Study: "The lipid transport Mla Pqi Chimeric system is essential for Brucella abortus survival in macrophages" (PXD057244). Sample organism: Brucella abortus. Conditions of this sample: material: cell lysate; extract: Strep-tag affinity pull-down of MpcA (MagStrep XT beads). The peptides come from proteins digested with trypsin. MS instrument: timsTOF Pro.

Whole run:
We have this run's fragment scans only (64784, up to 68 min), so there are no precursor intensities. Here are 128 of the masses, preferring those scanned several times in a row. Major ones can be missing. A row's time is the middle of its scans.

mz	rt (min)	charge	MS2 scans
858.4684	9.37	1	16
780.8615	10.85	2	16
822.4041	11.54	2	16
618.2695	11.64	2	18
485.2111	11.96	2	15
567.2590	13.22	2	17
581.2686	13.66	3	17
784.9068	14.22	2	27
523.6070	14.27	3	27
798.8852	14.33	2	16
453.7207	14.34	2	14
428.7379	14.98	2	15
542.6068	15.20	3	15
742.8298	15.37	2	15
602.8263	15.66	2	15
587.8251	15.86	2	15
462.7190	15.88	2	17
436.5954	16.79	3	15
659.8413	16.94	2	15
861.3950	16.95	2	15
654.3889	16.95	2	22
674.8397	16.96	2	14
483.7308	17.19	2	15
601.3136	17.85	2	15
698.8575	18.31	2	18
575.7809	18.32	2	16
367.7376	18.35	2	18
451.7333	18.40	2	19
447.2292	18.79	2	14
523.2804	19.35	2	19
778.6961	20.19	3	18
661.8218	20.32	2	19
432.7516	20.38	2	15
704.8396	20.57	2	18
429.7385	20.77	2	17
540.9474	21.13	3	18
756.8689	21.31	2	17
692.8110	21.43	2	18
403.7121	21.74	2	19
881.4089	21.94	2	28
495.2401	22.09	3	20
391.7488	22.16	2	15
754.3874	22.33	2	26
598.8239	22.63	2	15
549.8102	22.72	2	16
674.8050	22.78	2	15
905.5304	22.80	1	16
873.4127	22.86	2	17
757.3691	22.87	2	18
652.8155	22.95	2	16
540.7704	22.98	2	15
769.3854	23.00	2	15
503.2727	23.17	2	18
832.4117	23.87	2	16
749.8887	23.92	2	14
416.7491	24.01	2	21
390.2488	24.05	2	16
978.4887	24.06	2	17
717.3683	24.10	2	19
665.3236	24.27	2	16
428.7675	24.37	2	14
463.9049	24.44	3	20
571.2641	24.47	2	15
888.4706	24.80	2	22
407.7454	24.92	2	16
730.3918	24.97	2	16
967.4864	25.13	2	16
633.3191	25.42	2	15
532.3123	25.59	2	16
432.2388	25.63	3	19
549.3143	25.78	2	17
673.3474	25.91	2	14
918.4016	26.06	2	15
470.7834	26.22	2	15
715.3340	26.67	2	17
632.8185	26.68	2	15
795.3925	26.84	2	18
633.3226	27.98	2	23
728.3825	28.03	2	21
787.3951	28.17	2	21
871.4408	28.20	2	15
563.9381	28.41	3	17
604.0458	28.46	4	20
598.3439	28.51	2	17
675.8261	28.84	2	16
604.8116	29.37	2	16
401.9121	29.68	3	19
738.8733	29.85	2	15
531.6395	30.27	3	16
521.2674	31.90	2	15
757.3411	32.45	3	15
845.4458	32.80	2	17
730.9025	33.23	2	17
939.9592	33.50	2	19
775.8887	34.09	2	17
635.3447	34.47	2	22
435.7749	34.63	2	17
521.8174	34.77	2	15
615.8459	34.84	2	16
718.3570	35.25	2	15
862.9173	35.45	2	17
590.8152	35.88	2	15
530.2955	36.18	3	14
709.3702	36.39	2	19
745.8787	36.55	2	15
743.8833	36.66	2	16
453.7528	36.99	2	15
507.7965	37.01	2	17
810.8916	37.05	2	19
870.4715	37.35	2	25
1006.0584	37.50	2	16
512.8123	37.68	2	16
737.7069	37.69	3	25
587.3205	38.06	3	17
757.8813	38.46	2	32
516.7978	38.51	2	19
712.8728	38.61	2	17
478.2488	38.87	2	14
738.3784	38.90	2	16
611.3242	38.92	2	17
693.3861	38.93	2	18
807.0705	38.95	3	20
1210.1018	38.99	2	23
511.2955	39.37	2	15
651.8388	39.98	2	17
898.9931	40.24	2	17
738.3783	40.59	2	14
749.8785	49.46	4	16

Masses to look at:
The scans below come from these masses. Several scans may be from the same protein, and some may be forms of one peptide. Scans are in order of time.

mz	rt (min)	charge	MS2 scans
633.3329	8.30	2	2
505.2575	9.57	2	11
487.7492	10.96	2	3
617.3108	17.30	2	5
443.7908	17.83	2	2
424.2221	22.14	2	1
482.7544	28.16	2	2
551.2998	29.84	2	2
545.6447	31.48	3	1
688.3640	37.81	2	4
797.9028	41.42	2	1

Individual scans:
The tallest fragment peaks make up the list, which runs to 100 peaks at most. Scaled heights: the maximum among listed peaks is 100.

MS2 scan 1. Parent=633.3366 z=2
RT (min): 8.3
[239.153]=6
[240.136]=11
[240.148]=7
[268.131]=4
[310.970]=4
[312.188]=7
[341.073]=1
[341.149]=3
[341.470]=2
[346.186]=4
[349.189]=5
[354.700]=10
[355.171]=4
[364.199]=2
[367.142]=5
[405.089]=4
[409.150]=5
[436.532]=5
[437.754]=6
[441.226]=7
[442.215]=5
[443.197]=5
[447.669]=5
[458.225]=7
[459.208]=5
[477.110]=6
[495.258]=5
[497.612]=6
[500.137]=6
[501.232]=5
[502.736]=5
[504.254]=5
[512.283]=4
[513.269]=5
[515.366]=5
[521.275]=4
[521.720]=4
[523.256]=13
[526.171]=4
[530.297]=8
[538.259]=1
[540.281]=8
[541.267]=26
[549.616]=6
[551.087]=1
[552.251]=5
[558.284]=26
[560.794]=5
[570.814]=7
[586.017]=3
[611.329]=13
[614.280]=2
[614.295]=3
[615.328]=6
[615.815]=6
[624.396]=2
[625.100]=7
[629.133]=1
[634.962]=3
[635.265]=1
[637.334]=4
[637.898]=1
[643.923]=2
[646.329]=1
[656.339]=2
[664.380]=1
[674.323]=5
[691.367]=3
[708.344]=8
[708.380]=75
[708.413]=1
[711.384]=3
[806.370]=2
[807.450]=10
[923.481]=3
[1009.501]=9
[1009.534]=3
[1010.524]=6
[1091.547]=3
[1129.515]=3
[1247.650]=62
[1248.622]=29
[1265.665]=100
Leading candidate: QKSDVPPPNQR
Probability: 99%
Next best: none close
Source protein: DUF2155 domain-containing protein (BruAb1_0915, Q57DK5)
Peak labels: b2-H2O (239.153), b2-NH3 (240.136), y6-NH3++ (346.186), y6++ (354.700), a5 (530.297), b5-H2O (540.281), b5-NH3 (541.267), b5 (558.284), y10-NH3++ (560.794), y5 (611.329), b6-H2O (637.334), y6 (708.380), y7 (807.450), y9 (1009.501), b10 (1091.547), precursor (1265.665)

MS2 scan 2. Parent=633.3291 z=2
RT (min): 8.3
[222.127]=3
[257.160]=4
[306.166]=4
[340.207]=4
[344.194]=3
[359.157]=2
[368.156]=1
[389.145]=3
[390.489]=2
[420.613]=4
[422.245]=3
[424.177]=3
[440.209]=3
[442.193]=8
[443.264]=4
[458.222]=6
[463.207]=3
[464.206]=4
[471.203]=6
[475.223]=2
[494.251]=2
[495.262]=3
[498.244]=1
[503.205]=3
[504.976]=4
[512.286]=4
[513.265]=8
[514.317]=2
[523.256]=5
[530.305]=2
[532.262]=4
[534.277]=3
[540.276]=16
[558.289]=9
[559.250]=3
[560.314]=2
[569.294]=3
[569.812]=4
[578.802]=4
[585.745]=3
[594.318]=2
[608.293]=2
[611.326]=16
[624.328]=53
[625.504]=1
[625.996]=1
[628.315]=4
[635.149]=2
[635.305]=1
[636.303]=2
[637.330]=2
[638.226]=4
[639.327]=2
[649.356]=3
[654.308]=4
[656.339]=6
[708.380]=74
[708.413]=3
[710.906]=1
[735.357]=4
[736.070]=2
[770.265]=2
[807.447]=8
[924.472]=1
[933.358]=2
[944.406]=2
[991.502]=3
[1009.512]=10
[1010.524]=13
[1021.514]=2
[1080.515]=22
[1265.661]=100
Same precursor as scan 1 and at about the same time. Shared peaks include that scan's b5, y5, y6, y7 and y9.
Leading candidate: QKSDVPPPNQR
Probability: 90%
Next best: none close
Source protein: DUF2155 domain-containing protein (BruAb1_0915, Q57DK5)
Peak labels: b2 (257.160), y5++ (306.166), b3 (344.194), b4-NH3 (442.193), b5-H2O (540.276), b5 (558.289), y5 (611.326), precursor-H2O++ (624.328), b6-H2O (637.330), y6 (708.380), y7 (807.447), y9-H2O (991.502), y9 (1009.512), precursor (1265.661)

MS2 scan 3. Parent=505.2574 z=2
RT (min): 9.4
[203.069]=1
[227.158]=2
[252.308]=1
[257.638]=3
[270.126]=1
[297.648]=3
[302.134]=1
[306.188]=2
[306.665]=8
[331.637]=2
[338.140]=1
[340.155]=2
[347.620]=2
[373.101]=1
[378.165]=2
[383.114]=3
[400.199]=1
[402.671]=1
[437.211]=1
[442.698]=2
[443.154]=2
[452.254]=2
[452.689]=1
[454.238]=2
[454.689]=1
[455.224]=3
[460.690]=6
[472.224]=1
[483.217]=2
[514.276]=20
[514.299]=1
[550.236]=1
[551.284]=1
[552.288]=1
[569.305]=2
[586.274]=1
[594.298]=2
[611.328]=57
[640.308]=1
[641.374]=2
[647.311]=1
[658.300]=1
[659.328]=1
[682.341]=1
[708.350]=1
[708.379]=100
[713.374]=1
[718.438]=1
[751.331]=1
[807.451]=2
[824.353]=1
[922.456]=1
Compared with scan 2, the neutral mass is about 256.14 Da lighter. The peaks in common include scan 2's y5, y6 and y7.
Leading candidate: SDVPPPNQR
Probability: 99%
Next best: none close
Source protein: DUF2155 domain-containing protein (BruAb1_0915, Q57DK5)
Peak labels: b2 (203.069), y4++ (257.638), y5-NH3++ (297.648), b3 (302.134), y3-NH3 (400.199), y4 (514.276), y5-NH3 (594.298), y5 (611.328), y6 (708.379), y7 (807.451), y8 (922.456)

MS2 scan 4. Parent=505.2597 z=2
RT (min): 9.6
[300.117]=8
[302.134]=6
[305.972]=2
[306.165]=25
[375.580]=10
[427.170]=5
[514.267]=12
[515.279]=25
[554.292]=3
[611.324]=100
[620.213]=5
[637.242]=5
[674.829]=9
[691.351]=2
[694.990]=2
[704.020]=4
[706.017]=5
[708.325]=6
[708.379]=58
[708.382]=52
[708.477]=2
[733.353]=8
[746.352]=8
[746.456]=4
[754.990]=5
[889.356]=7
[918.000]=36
Same precursor as scan 3 and at about the same time. Shared peaks include that scan's b3, y4, y5 and y6.
Leading candidate: SDVPPPNQR
Probability: 90%
Next best: none close
Source protein: DUF2155 domain-containing protein (BruAb1_0915, Q57DK5)
Peak labels: b3 (302.134), y5++ (306.165), y4 (514.267), y5 (611.324), y6-NH3 (691.351), y6 (708.379)

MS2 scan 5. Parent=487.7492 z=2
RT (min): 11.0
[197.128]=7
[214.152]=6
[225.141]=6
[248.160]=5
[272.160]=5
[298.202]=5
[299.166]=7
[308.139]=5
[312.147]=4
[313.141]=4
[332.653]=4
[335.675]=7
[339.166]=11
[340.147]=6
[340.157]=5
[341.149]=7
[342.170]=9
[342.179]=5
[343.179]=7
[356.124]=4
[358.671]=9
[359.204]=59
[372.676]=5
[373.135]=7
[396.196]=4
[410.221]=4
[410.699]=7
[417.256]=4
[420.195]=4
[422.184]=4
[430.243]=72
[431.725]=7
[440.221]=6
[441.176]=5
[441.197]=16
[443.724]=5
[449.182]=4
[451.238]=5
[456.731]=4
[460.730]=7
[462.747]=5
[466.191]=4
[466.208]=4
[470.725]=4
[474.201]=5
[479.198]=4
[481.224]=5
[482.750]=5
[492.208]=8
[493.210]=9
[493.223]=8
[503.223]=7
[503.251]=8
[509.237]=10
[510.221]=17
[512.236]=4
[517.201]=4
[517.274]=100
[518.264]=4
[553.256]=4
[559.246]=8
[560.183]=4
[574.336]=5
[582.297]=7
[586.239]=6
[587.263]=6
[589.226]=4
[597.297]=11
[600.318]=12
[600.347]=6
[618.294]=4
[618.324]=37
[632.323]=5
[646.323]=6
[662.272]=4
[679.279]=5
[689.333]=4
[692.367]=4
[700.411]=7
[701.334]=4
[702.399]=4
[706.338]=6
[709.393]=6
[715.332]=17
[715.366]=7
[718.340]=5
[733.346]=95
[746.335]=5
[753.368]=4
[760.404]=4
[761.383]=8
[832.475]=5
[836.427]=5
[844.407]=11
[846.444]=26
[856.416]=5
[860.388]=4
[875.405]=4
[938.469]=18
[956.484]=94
Leading candidate: QIDTSAPSR
Probability: 99%
Next best: none close
Source protein: ABC transporter, ATP-binding protein (BruAb1_1025, Q57DA9)
Peak labels: b3-H2O (339.166), b3-NH3 (340.147), y3-NH3 (342.179), y3 (359.204), y4 (430.243), b4-H2O (440.221), b4-NH3 (441.197), y5 (517.274), y6-H2O (600.318), y6 (618.324), y7-H2O (715.332), y7 (733.346), y8 (846.444)

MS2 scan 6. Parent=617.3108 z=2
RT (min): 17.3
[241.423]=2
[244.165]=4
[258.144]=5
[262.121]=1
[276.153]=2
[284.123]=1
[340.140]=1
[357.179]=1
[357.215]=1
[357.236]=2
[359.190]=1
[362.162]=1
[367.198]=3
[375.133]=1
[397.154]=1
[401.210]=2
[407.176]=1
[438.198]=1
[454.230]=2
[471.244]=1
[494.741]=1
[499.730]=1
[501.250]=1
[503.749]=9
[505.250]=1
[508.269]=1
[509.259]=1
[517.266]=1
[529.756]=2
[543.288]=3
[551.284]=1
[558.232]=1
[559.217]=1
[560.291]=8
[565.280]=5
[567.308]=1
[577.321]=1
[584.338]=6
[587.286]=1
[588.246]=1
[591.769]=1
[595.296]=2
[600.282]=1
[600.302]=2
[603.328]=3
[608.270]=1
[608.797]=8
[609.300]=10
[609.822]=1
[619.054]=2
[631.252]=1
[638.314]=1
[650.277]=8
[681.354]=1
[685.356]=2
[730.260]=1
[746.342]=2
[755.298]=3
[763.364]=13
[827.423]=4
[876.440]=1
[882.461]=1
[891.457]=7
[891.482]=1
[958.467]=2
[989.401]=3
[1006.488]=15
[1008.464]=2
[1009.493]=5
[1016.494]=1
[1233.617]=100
Leading candidate: NIDKLNEMEK
Probability: 99%
Next best: none close
Source protein: ABC transporter, ATP-binding protein (BruAb1_1025, Q57DA9)
Peak labels: y2-H2O (258.144), y2 (276.153), internal IDK (357.215), internal NEM (375.133), b4-NH3 (454.230), y8-H2O++ (494.741), y8++ (503.749), y9-H2O++ (551.284), y9++ (560.291), b5-NH3 (567.308), b5 (584.338), precursor-NH3++ (608.797), precursor-NH3++ isotope (609.300), y5 (650.277), b6-NH3 (681.354), y6-NH3 (746.342), y6 (763.364), b7 (827.423), y7 (891.457), b8 (958.467), y8 (1006.488), precursor (1233.617)

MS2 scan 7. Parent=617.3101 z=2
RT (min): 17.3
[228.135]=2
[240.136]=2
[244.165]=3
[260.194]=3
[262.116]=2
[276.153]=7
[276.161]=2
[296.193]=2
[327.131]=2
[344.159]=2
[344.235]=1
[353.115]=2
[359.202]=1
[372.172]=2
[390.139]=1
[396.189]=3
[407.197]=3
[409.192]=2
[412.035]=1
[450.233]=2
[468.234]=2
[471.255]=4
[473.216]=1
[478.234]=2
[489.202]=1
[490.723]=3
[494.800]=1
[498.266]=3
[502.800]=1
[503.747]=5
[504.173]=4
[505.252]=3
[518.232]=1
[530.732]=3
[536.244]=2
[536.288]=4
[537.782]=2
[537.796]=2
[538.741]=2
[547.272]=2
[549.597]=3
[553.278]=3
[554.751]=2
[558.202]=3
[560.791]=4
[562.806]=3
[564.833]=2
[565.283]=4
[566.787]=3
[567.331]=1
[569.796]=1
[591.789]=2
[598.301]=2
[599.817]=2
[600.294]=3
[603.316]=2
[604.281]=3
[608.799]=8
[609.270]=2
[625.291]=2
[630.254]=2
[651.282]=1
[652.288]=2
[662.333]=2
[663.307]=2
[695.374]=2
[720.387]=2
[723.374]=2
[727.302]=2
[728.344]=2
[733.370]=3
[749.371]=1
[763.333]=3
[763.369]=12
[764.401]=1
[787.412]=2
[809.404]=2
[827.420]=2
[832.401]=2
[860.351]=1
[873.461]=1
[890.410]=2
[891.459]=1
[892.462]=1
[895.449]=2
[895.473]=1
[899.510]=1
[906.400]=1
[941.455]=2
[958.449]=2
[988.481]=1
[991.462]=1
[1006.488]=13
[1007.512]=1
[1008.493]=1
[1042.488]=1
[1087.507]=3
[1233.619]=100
Same precursor as scan 6 and at about the same time. The peaks in common include scan 6's b7, b8, y2, y6, y7, y8 and y8++.
Leading candidate: NIDKLNEMEK
Probability: 99%
Next best: none close
Source protein: ABC transporter, ATP-binding protein (BruAb1_1025, Q57DA9)
Peak labels: b2 (228.135), y2 (276.153), y3 (407.197), b4 (471.255), y8++ (503.747), internal NEME (504.173), y4-H2O (518.232), y4 (536.244), precursor-NH3++ (608.799), y6 (763.369), b7-H2O (809.404), b7 (827.420), y7-H2O (873.461), y7 (891.459), y7 isotope (892.462), b8-NH3 (941.455), b8 (958.449), y8-H2O (988.481), y8 (1006.488), b9 (1087.507), precursor (1233.619)

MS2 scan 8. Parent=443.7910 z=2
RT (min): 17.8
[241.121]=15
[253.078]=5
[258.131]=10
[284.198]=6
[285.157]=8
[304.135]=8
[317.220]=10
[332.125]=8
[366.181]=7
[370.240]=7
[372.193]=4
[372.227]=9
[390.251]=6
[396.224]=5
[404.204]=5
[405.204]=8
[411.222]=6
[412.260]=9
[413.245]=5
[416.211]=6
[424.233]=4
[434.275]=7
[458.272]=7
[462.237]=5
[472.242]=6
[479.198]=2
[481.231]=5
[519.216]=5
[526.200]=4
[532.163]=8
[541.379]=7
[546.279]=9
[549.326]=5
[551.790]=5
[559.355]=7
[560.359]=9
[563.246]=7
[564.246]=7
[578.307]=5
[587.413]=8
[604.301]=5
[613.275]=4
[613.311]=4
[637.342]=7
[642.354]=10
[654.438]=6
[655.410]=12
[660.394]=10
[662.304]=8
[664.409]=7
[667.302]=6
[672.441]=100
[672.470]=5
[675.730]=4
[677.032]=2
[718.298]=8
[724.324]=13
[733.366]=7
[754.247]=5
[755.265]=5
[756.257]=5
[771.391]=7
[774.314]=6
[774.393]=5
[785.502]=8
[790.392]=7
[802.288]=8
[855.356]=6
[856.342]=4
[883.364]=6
Leading candidate: TILGLNKK
Probability: 90%
Next best: none close
Source protein: ABC transporter, ATP-binding protein (BruAb1_1025, Q57DA9)
Peak labels: internal ILG (284.198), internal GLN (285.157), y3-NH3 (372.227), y5 (559.355), y6-NH3 (655.410), y6 (672.441)

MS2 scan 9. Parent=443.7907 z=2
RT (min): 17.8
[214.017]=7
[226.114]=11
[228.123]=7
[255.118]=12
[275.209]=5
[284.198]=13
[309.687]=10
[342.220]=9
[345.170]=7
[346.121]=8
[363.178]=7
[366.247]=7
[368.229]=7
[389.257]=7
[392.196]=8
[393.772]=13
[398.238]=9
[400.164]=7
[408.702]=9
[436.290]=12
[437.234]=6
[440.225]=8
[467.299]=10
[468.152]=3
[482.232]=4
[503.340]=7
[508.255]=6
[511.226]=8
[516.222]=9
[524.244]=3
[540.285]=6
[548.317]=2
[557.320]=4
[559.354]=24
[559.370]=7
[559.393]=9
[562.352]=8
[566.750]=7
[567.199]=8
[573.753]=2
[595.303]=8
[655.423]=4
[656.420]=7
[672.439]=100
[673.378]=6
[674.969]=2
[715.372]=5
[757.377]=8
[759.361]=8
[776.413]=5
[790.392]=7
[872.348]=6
Leading candidate: TILGLNKK
Probability: 98%
Next best: none close
Source protein: ABC transporter, ATP-binding protein (BruAb1_1025, Q57DA9)
Peak labels: y2 (275.209), internal ILG (284.198), y3 (389.257), internal LGLN (398.238), y5 (559.354), y6-NH3 (655.423), y6 (672.439)

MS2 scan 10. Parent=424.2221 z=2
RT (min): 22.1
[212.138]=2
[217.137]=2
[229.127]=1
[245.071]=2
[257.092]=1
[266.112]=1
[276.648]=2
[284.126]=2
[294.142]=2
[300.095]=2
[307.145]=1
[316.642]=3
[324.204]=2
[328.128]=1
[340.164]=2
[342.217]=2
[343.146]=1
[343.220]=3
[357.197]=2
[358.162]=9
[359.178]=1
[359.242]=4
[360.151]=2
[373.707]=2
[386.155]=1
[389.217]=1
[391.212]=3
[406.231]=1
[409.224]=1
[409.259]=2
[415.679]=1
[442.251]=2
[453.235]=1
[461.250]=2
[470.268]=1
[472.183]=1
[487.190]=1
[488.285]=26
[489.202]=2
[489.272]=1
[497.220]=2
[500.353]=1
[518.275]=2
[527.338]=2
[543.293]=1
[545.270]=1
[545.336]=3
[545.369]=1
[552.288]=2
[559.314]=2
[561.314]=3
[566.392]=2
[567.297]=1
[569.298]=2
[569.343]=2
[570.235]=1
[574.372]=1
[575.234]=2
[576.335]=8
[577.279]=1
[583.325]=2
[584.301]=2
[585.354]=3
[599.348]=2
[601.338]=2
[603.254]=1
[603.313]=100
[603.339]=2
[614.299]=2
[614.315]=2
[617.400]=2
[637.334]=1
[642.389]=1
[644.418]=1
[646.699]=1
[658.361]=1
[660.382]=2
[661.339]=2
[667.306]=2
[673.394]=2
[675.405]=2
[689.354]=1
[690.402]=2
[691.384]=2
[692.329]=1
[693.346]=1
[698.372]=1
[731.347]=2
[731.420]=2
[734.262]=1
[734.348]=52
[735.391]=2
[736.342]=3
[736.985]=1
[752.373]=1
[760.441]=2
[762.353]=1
Leading candidate: LMDELAR
Probability: 98%
Next best: none close
Source protein: ABC transporter, ATP-binding protein (BruAb1_1025, Q57DA9)
Peak labels: a2 (217.137), y3-NH3 (342.217), internal DEL (358.162), y3 (359.242), y4 (488.285), b4 (489.202), y5 (603.313), y6 (734.348)

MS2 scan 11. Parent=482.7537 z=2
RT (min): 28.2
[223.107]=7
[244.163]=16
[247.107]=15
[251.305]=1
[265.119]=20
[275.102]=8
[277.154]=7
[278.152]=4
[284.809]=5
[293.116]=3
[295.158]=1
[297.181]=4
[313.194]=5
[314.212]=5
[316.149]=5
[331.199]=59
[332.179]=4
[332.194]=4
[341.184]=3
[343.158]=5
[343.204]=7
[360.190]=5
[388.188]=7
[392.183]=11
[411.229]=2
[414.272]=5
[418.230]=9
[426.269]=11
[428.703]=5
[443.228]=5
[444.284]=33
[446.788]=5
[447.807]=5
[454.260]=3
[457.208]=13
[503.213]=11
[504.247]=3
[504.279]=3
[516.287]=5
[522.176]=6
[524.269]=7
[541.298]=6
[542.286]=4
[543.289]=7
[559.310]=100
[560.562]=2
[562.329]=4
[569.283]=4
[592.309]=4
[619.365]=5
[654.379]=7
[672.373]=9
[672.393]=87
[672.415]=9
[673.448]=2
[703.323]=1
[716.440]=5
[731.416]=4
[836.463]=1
Leading candidate: EYLDLSPK
Probability: 99%
Next best: none close
Source protein: ABC transporter, ATP-binding protein (BruAb1_1025, Q57DA9)
Peak labels: y2 (244.163), a2 (265.119), b2-H2O (275.102), internal YL (277.154), b2 (293.116), internal DLS (316.149), y3 (331.199), b3-H2O (388.188), internal YLD (392.183), y7++ (418.230), y4-H2O (426.269), y4 (444.284), b4-H2O (503.213), y5-H2O (541.298), y5-NH3 (542.286), y5 (559.310), y6-H2O (654.379), y6 (672.393), b6-H2O (703.323)

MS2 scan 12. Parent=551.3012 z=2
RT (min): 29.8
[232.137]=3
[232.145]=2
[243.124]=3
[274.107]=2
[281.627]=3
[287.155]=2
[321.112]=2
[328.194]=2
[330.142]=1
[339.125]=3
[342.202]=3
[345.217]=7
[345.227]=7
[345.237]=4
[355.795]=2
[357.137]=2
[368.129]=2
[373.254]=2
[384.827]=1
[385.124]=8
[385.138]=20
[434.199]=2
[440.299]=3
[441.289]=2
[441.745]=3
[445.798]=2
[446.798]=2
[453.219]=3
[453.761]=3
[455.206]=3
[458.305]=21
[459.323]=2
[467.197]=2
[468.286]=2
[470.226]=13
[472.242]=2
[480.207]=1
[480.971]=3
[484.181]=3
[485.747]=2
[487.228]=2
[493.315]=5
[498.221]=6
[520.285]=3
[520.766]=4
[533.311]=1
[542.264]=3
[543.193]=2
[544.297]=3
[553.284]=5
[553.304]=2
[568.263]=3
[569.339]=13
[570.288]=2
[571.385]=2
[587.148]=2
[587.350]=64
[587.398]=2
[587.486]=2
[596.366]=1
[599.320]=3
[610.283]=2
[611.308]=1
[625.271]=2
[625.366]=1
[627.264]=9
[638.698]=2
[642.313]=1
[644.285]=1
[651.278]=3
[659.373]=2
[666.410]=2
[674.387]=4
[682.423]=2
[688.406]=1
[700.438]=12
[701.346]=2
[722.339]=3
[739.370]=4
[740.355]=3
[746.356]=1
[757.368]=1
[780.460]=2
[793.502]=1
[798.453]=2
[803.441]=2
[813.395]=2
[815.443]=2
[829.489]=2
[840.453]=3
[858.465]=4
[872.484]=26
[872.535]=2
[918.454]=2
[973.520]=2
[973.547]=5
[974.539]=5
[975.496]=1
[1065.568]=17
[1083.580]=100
Leading candidate: QTGDIEILGR
Probability: 99%
Next best: none close
Source protein: ABC transporter, ATP-binding protein (BruAb1_1025, Q57DA9)
Peak labels: y2 (232.137), y3-NH3 (328.194), y6-NH3++ (342.202), y3 (345.227), b4-NH3 (385.138), y4-H2O (440.299), y4-NH3 (441.289), y4 (458.305), b5-NH3 (498.221), y5-H2O (569.339), y5 (587.350), b6-NH3 (627.264), b6 (644.285), y6-H2O (682.423), y6 (700.438), b7-H2O (739.370), b7-NH3 (740.355), b7 (757.368), y7 (815.443), y8 (872.484), y9 (973.520)

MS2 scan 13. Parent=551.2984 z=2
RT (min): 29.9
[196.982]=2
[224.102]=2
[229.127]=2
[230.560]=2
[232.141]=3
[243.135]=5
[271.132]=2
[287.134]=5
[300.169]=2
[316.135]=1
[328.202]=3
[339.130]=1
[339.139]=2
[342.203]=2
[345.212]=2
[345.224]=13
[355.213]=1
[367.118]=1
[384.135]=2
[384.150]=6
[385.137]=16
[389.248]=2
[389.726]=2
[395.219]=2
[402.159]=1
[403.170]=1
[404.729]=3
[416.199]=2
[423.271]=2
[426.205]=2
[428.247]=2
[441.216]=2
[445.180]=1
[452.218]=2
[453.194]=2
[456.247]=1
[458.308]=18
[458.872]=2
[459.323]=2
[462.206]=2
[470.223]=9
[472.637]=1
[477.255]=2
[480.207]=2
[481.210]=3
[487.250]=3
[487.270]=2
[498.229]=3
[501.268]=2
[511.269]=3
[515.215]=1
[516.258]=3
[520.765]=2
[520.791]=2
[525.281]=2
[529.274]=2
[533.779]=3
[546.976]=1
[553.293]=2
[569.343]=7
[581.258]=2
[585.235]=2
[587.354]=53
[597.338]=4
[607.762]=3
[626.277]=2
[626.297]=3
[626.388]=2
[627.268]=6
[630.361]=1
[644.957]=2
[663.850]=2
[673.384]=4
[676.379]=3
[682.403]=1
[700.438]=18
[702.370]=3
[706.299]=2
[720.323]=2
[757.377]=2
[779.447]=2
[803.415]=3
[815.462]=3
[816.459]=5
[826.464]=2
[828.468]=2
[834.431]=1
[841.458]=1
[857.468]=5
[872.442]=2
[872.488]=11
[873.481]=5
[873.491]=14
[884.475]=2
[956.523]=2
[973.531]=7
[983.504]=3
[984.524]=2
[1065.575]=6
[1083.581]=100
The same precursor as scan 12 and at about the same time. The peaks in common include scan 12's b7, y2, y3, y4, y5, y6, y8 and y9.
Leading candidate: QTGDIEILGR
Probability: 99%
Next best: none close
Source protein: ABC transporter, ATP-binding protein (BruAb1_1025, Q57DA9)
Peak labels: y2 (232.141), b3 (287.134), y3-NH3 (328.202), y6-NH3++ (342.203), y3 (345.224), b4-H2O (384.150), b4-NH3 (385.137), b4 (402.159), y4 (458.308), y9++ (487.270), b5-NH3 (498.229), y5-H2O (569.343), y5 (587.354), b6-H2O (626.277), b6-NH3 (627.268), y6 (700.438), b7 (757.377), y7 (815.462), y8 (872.488), y9-NH3 (956.523), y9 (973.531)

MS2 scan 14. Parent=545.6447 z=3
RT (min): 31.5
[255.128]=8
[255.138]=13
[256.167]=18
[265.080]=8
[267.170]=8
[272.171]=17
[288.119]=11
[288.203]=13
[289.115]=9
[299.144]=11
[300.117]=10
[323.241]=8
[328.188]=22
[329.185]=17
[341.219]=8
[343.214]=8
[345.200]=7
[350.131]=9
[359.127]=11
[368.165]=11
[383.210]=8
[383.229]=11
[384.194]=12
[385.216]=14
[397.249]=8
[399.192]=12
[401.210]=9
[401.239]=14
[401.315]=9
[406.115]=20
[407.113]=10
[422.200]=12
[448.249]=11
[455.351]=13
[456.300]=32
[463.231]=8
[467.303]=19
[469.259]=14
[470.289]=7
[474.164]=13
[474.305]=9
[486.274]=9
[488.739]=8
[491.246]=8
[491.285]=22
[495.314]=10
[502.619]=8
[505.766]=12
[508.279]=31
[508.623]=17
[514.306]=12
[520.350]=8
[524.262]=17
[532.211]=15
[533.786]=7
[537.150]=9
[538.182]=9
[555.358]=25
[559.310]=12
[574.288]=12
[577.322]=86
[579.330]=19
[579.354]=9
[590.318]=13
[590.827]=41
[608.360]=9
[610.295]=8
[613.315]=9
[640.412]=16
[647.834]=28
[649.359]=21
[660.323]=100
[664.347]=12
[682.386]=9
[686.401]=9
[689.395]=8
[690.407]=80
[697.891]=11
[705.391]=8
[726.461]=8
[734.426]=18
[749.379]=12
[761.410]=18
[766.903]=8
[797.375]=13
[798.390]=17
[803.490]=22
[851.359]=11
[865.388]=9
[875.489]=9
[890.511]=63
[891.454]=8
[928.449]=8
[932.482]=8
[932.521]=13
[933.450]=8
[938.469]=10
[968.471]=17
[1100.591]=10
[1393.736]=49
Leading candidate: LKVDLVGLHPDTAEK
Probability: 99%
Next best: none close
Source protein: ABC transporter, ATP-binding protein (BruAb1_1025, Q57DA9)
Peak labels: b3-H2O (323.241), y3-H2O (329.185), y7++ (399.192), y4 (448.249), y10++ (533.786), y11++ (590.318), y12++ (647.834), y6 (660.323), y14++ (761.410), y7 (797.375), y13 (1393.736)

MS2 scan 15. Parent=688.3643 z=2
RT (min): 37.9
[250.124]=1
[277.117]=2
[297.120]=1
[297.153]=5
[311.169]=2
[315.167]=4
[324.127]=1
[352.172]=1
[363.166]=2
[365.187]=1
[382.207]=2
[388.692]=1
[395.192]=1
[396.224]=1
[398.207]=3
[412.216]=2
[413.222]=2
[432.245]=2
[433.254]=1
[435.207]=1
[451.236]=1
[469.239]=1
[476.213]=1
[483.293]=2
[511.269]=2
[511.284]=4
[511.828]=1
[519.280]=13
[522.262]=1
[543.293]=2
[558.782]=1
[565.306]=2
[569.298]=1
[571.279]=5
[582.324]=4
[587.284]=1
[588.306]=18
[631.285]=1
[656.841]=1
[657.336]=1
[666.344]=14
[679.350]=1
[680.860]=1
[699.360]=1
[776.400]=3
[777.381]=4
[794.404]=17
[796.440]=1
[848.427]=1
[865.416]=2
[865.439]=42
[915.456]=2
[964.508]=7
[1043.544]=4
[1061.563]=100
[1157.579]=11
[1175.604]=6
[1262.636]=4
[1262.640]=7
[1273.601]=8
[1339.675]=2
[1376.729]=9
Leading candidate: ISNPVAQFSGLDK
Probability: 99%
Next best: none close
Source protein: DUF2155 domain-containing protein (BruAb1_0915, Q57DK5)
Peak labels: b3-H2O (297.153), internal NPV (311.169), b3 (315.167), internal QFS (363.166), internal NPVA (382.207), b4-NH3 (395.192), internal PVAQ (396.224), b4 (412.216), y4 (432.245), a5 (483.293), b5 (511.284), y5 (519.280), internal PVAQF (543.293), b6 (582.324), y11++ (588.306), y6 (666.344), y7-H2O (776.400), y7-NH3 (777.381), y7 (794.404), y8 (865.439), y9 (964.508), y10-H2O (1043.544), y10 (1061.563), y11 (1175.604), y12 (1262.636)

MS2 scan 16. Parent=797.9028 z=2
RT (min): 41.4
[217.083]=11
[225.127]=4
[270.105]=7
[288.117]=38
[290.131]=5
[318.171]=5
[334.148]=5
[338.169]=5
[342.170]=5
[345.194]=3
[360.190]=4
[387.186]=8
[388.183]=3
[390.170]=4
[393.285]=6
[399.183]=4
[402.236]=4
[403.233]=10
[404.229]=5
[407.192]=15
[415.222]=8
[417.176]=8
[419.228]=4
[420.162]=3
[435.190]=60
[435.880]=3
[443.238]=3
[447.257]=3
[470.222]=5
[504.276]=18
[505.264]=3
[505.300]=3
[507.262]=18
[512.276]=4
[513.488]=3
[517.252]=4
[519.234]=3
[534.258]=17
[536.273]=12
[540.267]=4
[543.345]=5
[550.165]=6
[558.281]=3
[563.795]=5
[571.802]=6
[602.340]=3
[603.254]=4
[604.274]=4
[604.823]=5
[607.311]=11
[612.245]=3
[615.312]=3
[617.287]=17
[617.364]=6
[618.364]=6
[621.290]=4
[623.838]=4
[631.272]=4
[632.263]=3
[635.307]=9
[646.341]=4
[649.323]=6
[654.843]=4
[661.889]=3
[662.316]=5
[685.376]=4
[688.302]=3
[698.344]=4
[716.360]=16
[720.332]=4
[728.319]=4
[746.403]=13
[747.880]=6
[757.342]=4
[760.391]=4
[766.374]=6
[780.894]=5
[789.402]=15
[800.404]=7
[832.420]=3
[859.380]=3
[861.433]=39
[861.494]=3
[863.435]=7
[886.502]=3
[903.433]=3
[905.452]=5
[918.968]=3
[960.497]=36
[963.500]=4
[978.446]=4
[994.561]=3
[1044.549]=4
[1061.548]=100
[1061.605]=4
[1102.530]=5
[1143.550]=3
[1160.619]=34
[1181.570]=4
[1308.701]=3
Leading candidate: TDAFVTVDEITLDR
Probability: 99%
Next best: none close
Source protein: DUF2155 domain-containing protein (BruAb1_0915, Q57DK5)
Peak labels: b2 (217.083), b3-H2O (270.105), b3 (288.117), y3 (403.233), a4 (407.192), internal VTVD (415.222), b4-H2O (417.176), internal AFVT (419.228), b4 (435.190), y4 (504.276), b5 (534.258), y10-H2O++ (571.802), a6 (607.311), b6-H2O (617.287), y5 (617.364), b6 (635.307), b7-H2O (716.360), y6 (746.403), precursor-NH3++ (789.402), y7 (861.433), y8 (960.497), b9 (978.446), y9 (1061.548), y10 (1160.619)

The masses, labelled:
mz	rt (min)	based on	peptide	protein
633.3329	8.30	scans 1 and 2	QKSDVPPPNQR	DUF2155 domain-containing protein (Q57DK5)
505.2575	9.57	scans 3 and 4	SDVPPPNQR	DUF2155 domain-containing protein (Q57DK5)
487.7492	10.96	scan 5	QIDTSAPSR	ABC transporter, ATP-binding protein (Q57DA9)
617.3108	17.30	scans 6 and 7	NIDKLNEMEK	ABC transporter, ATP-binding protein (Q57DA9)
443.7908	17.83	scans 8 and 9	TILGLNKK	ABC transporter, ATP-binding protein (Q57DA9)
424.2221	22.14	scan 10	LMDELAR	ABC transporter, ATP-binding protein (Q57DA9)
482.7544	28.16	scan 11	EYLDLSPK	ABC transporter, ATP-binding protein (Q57DA9)
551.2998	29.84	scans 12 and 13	QTGDIEILGR	ABC transporter, ATP-binding protein (Q57DA9)
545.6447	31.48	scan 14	LKVDLVGLHPDTAEK	ABC transporter, ATP-binding protein (Q57DA9)
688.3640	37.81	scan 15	ISNPVAQFSGLDK	DUF2155 domain-containing protein (Q57DK5)
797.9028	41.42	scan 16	TDAFVTVDEITLDR	DUF2155 domain-containing protein (Q57DK5)

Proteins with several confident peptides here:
- Scans 1, 2, 3, 4, 15 and 16: 4 peptides of DUF2155 domain-containing protein (BruAb1_0915, Q57DK5). These scans cover residues 47-59, 98-111 and 145-155 of its 156 residues.
- Scans 5, 6, 7, 8, 9, 10, 11, 12, 13 and 14: 7 peptides of ABC transporter, ATP-binding protein (BruAb1_1025, Q57DA9). These scans cover residues 68-95, 127-156 and 267-275 of its 285 residues.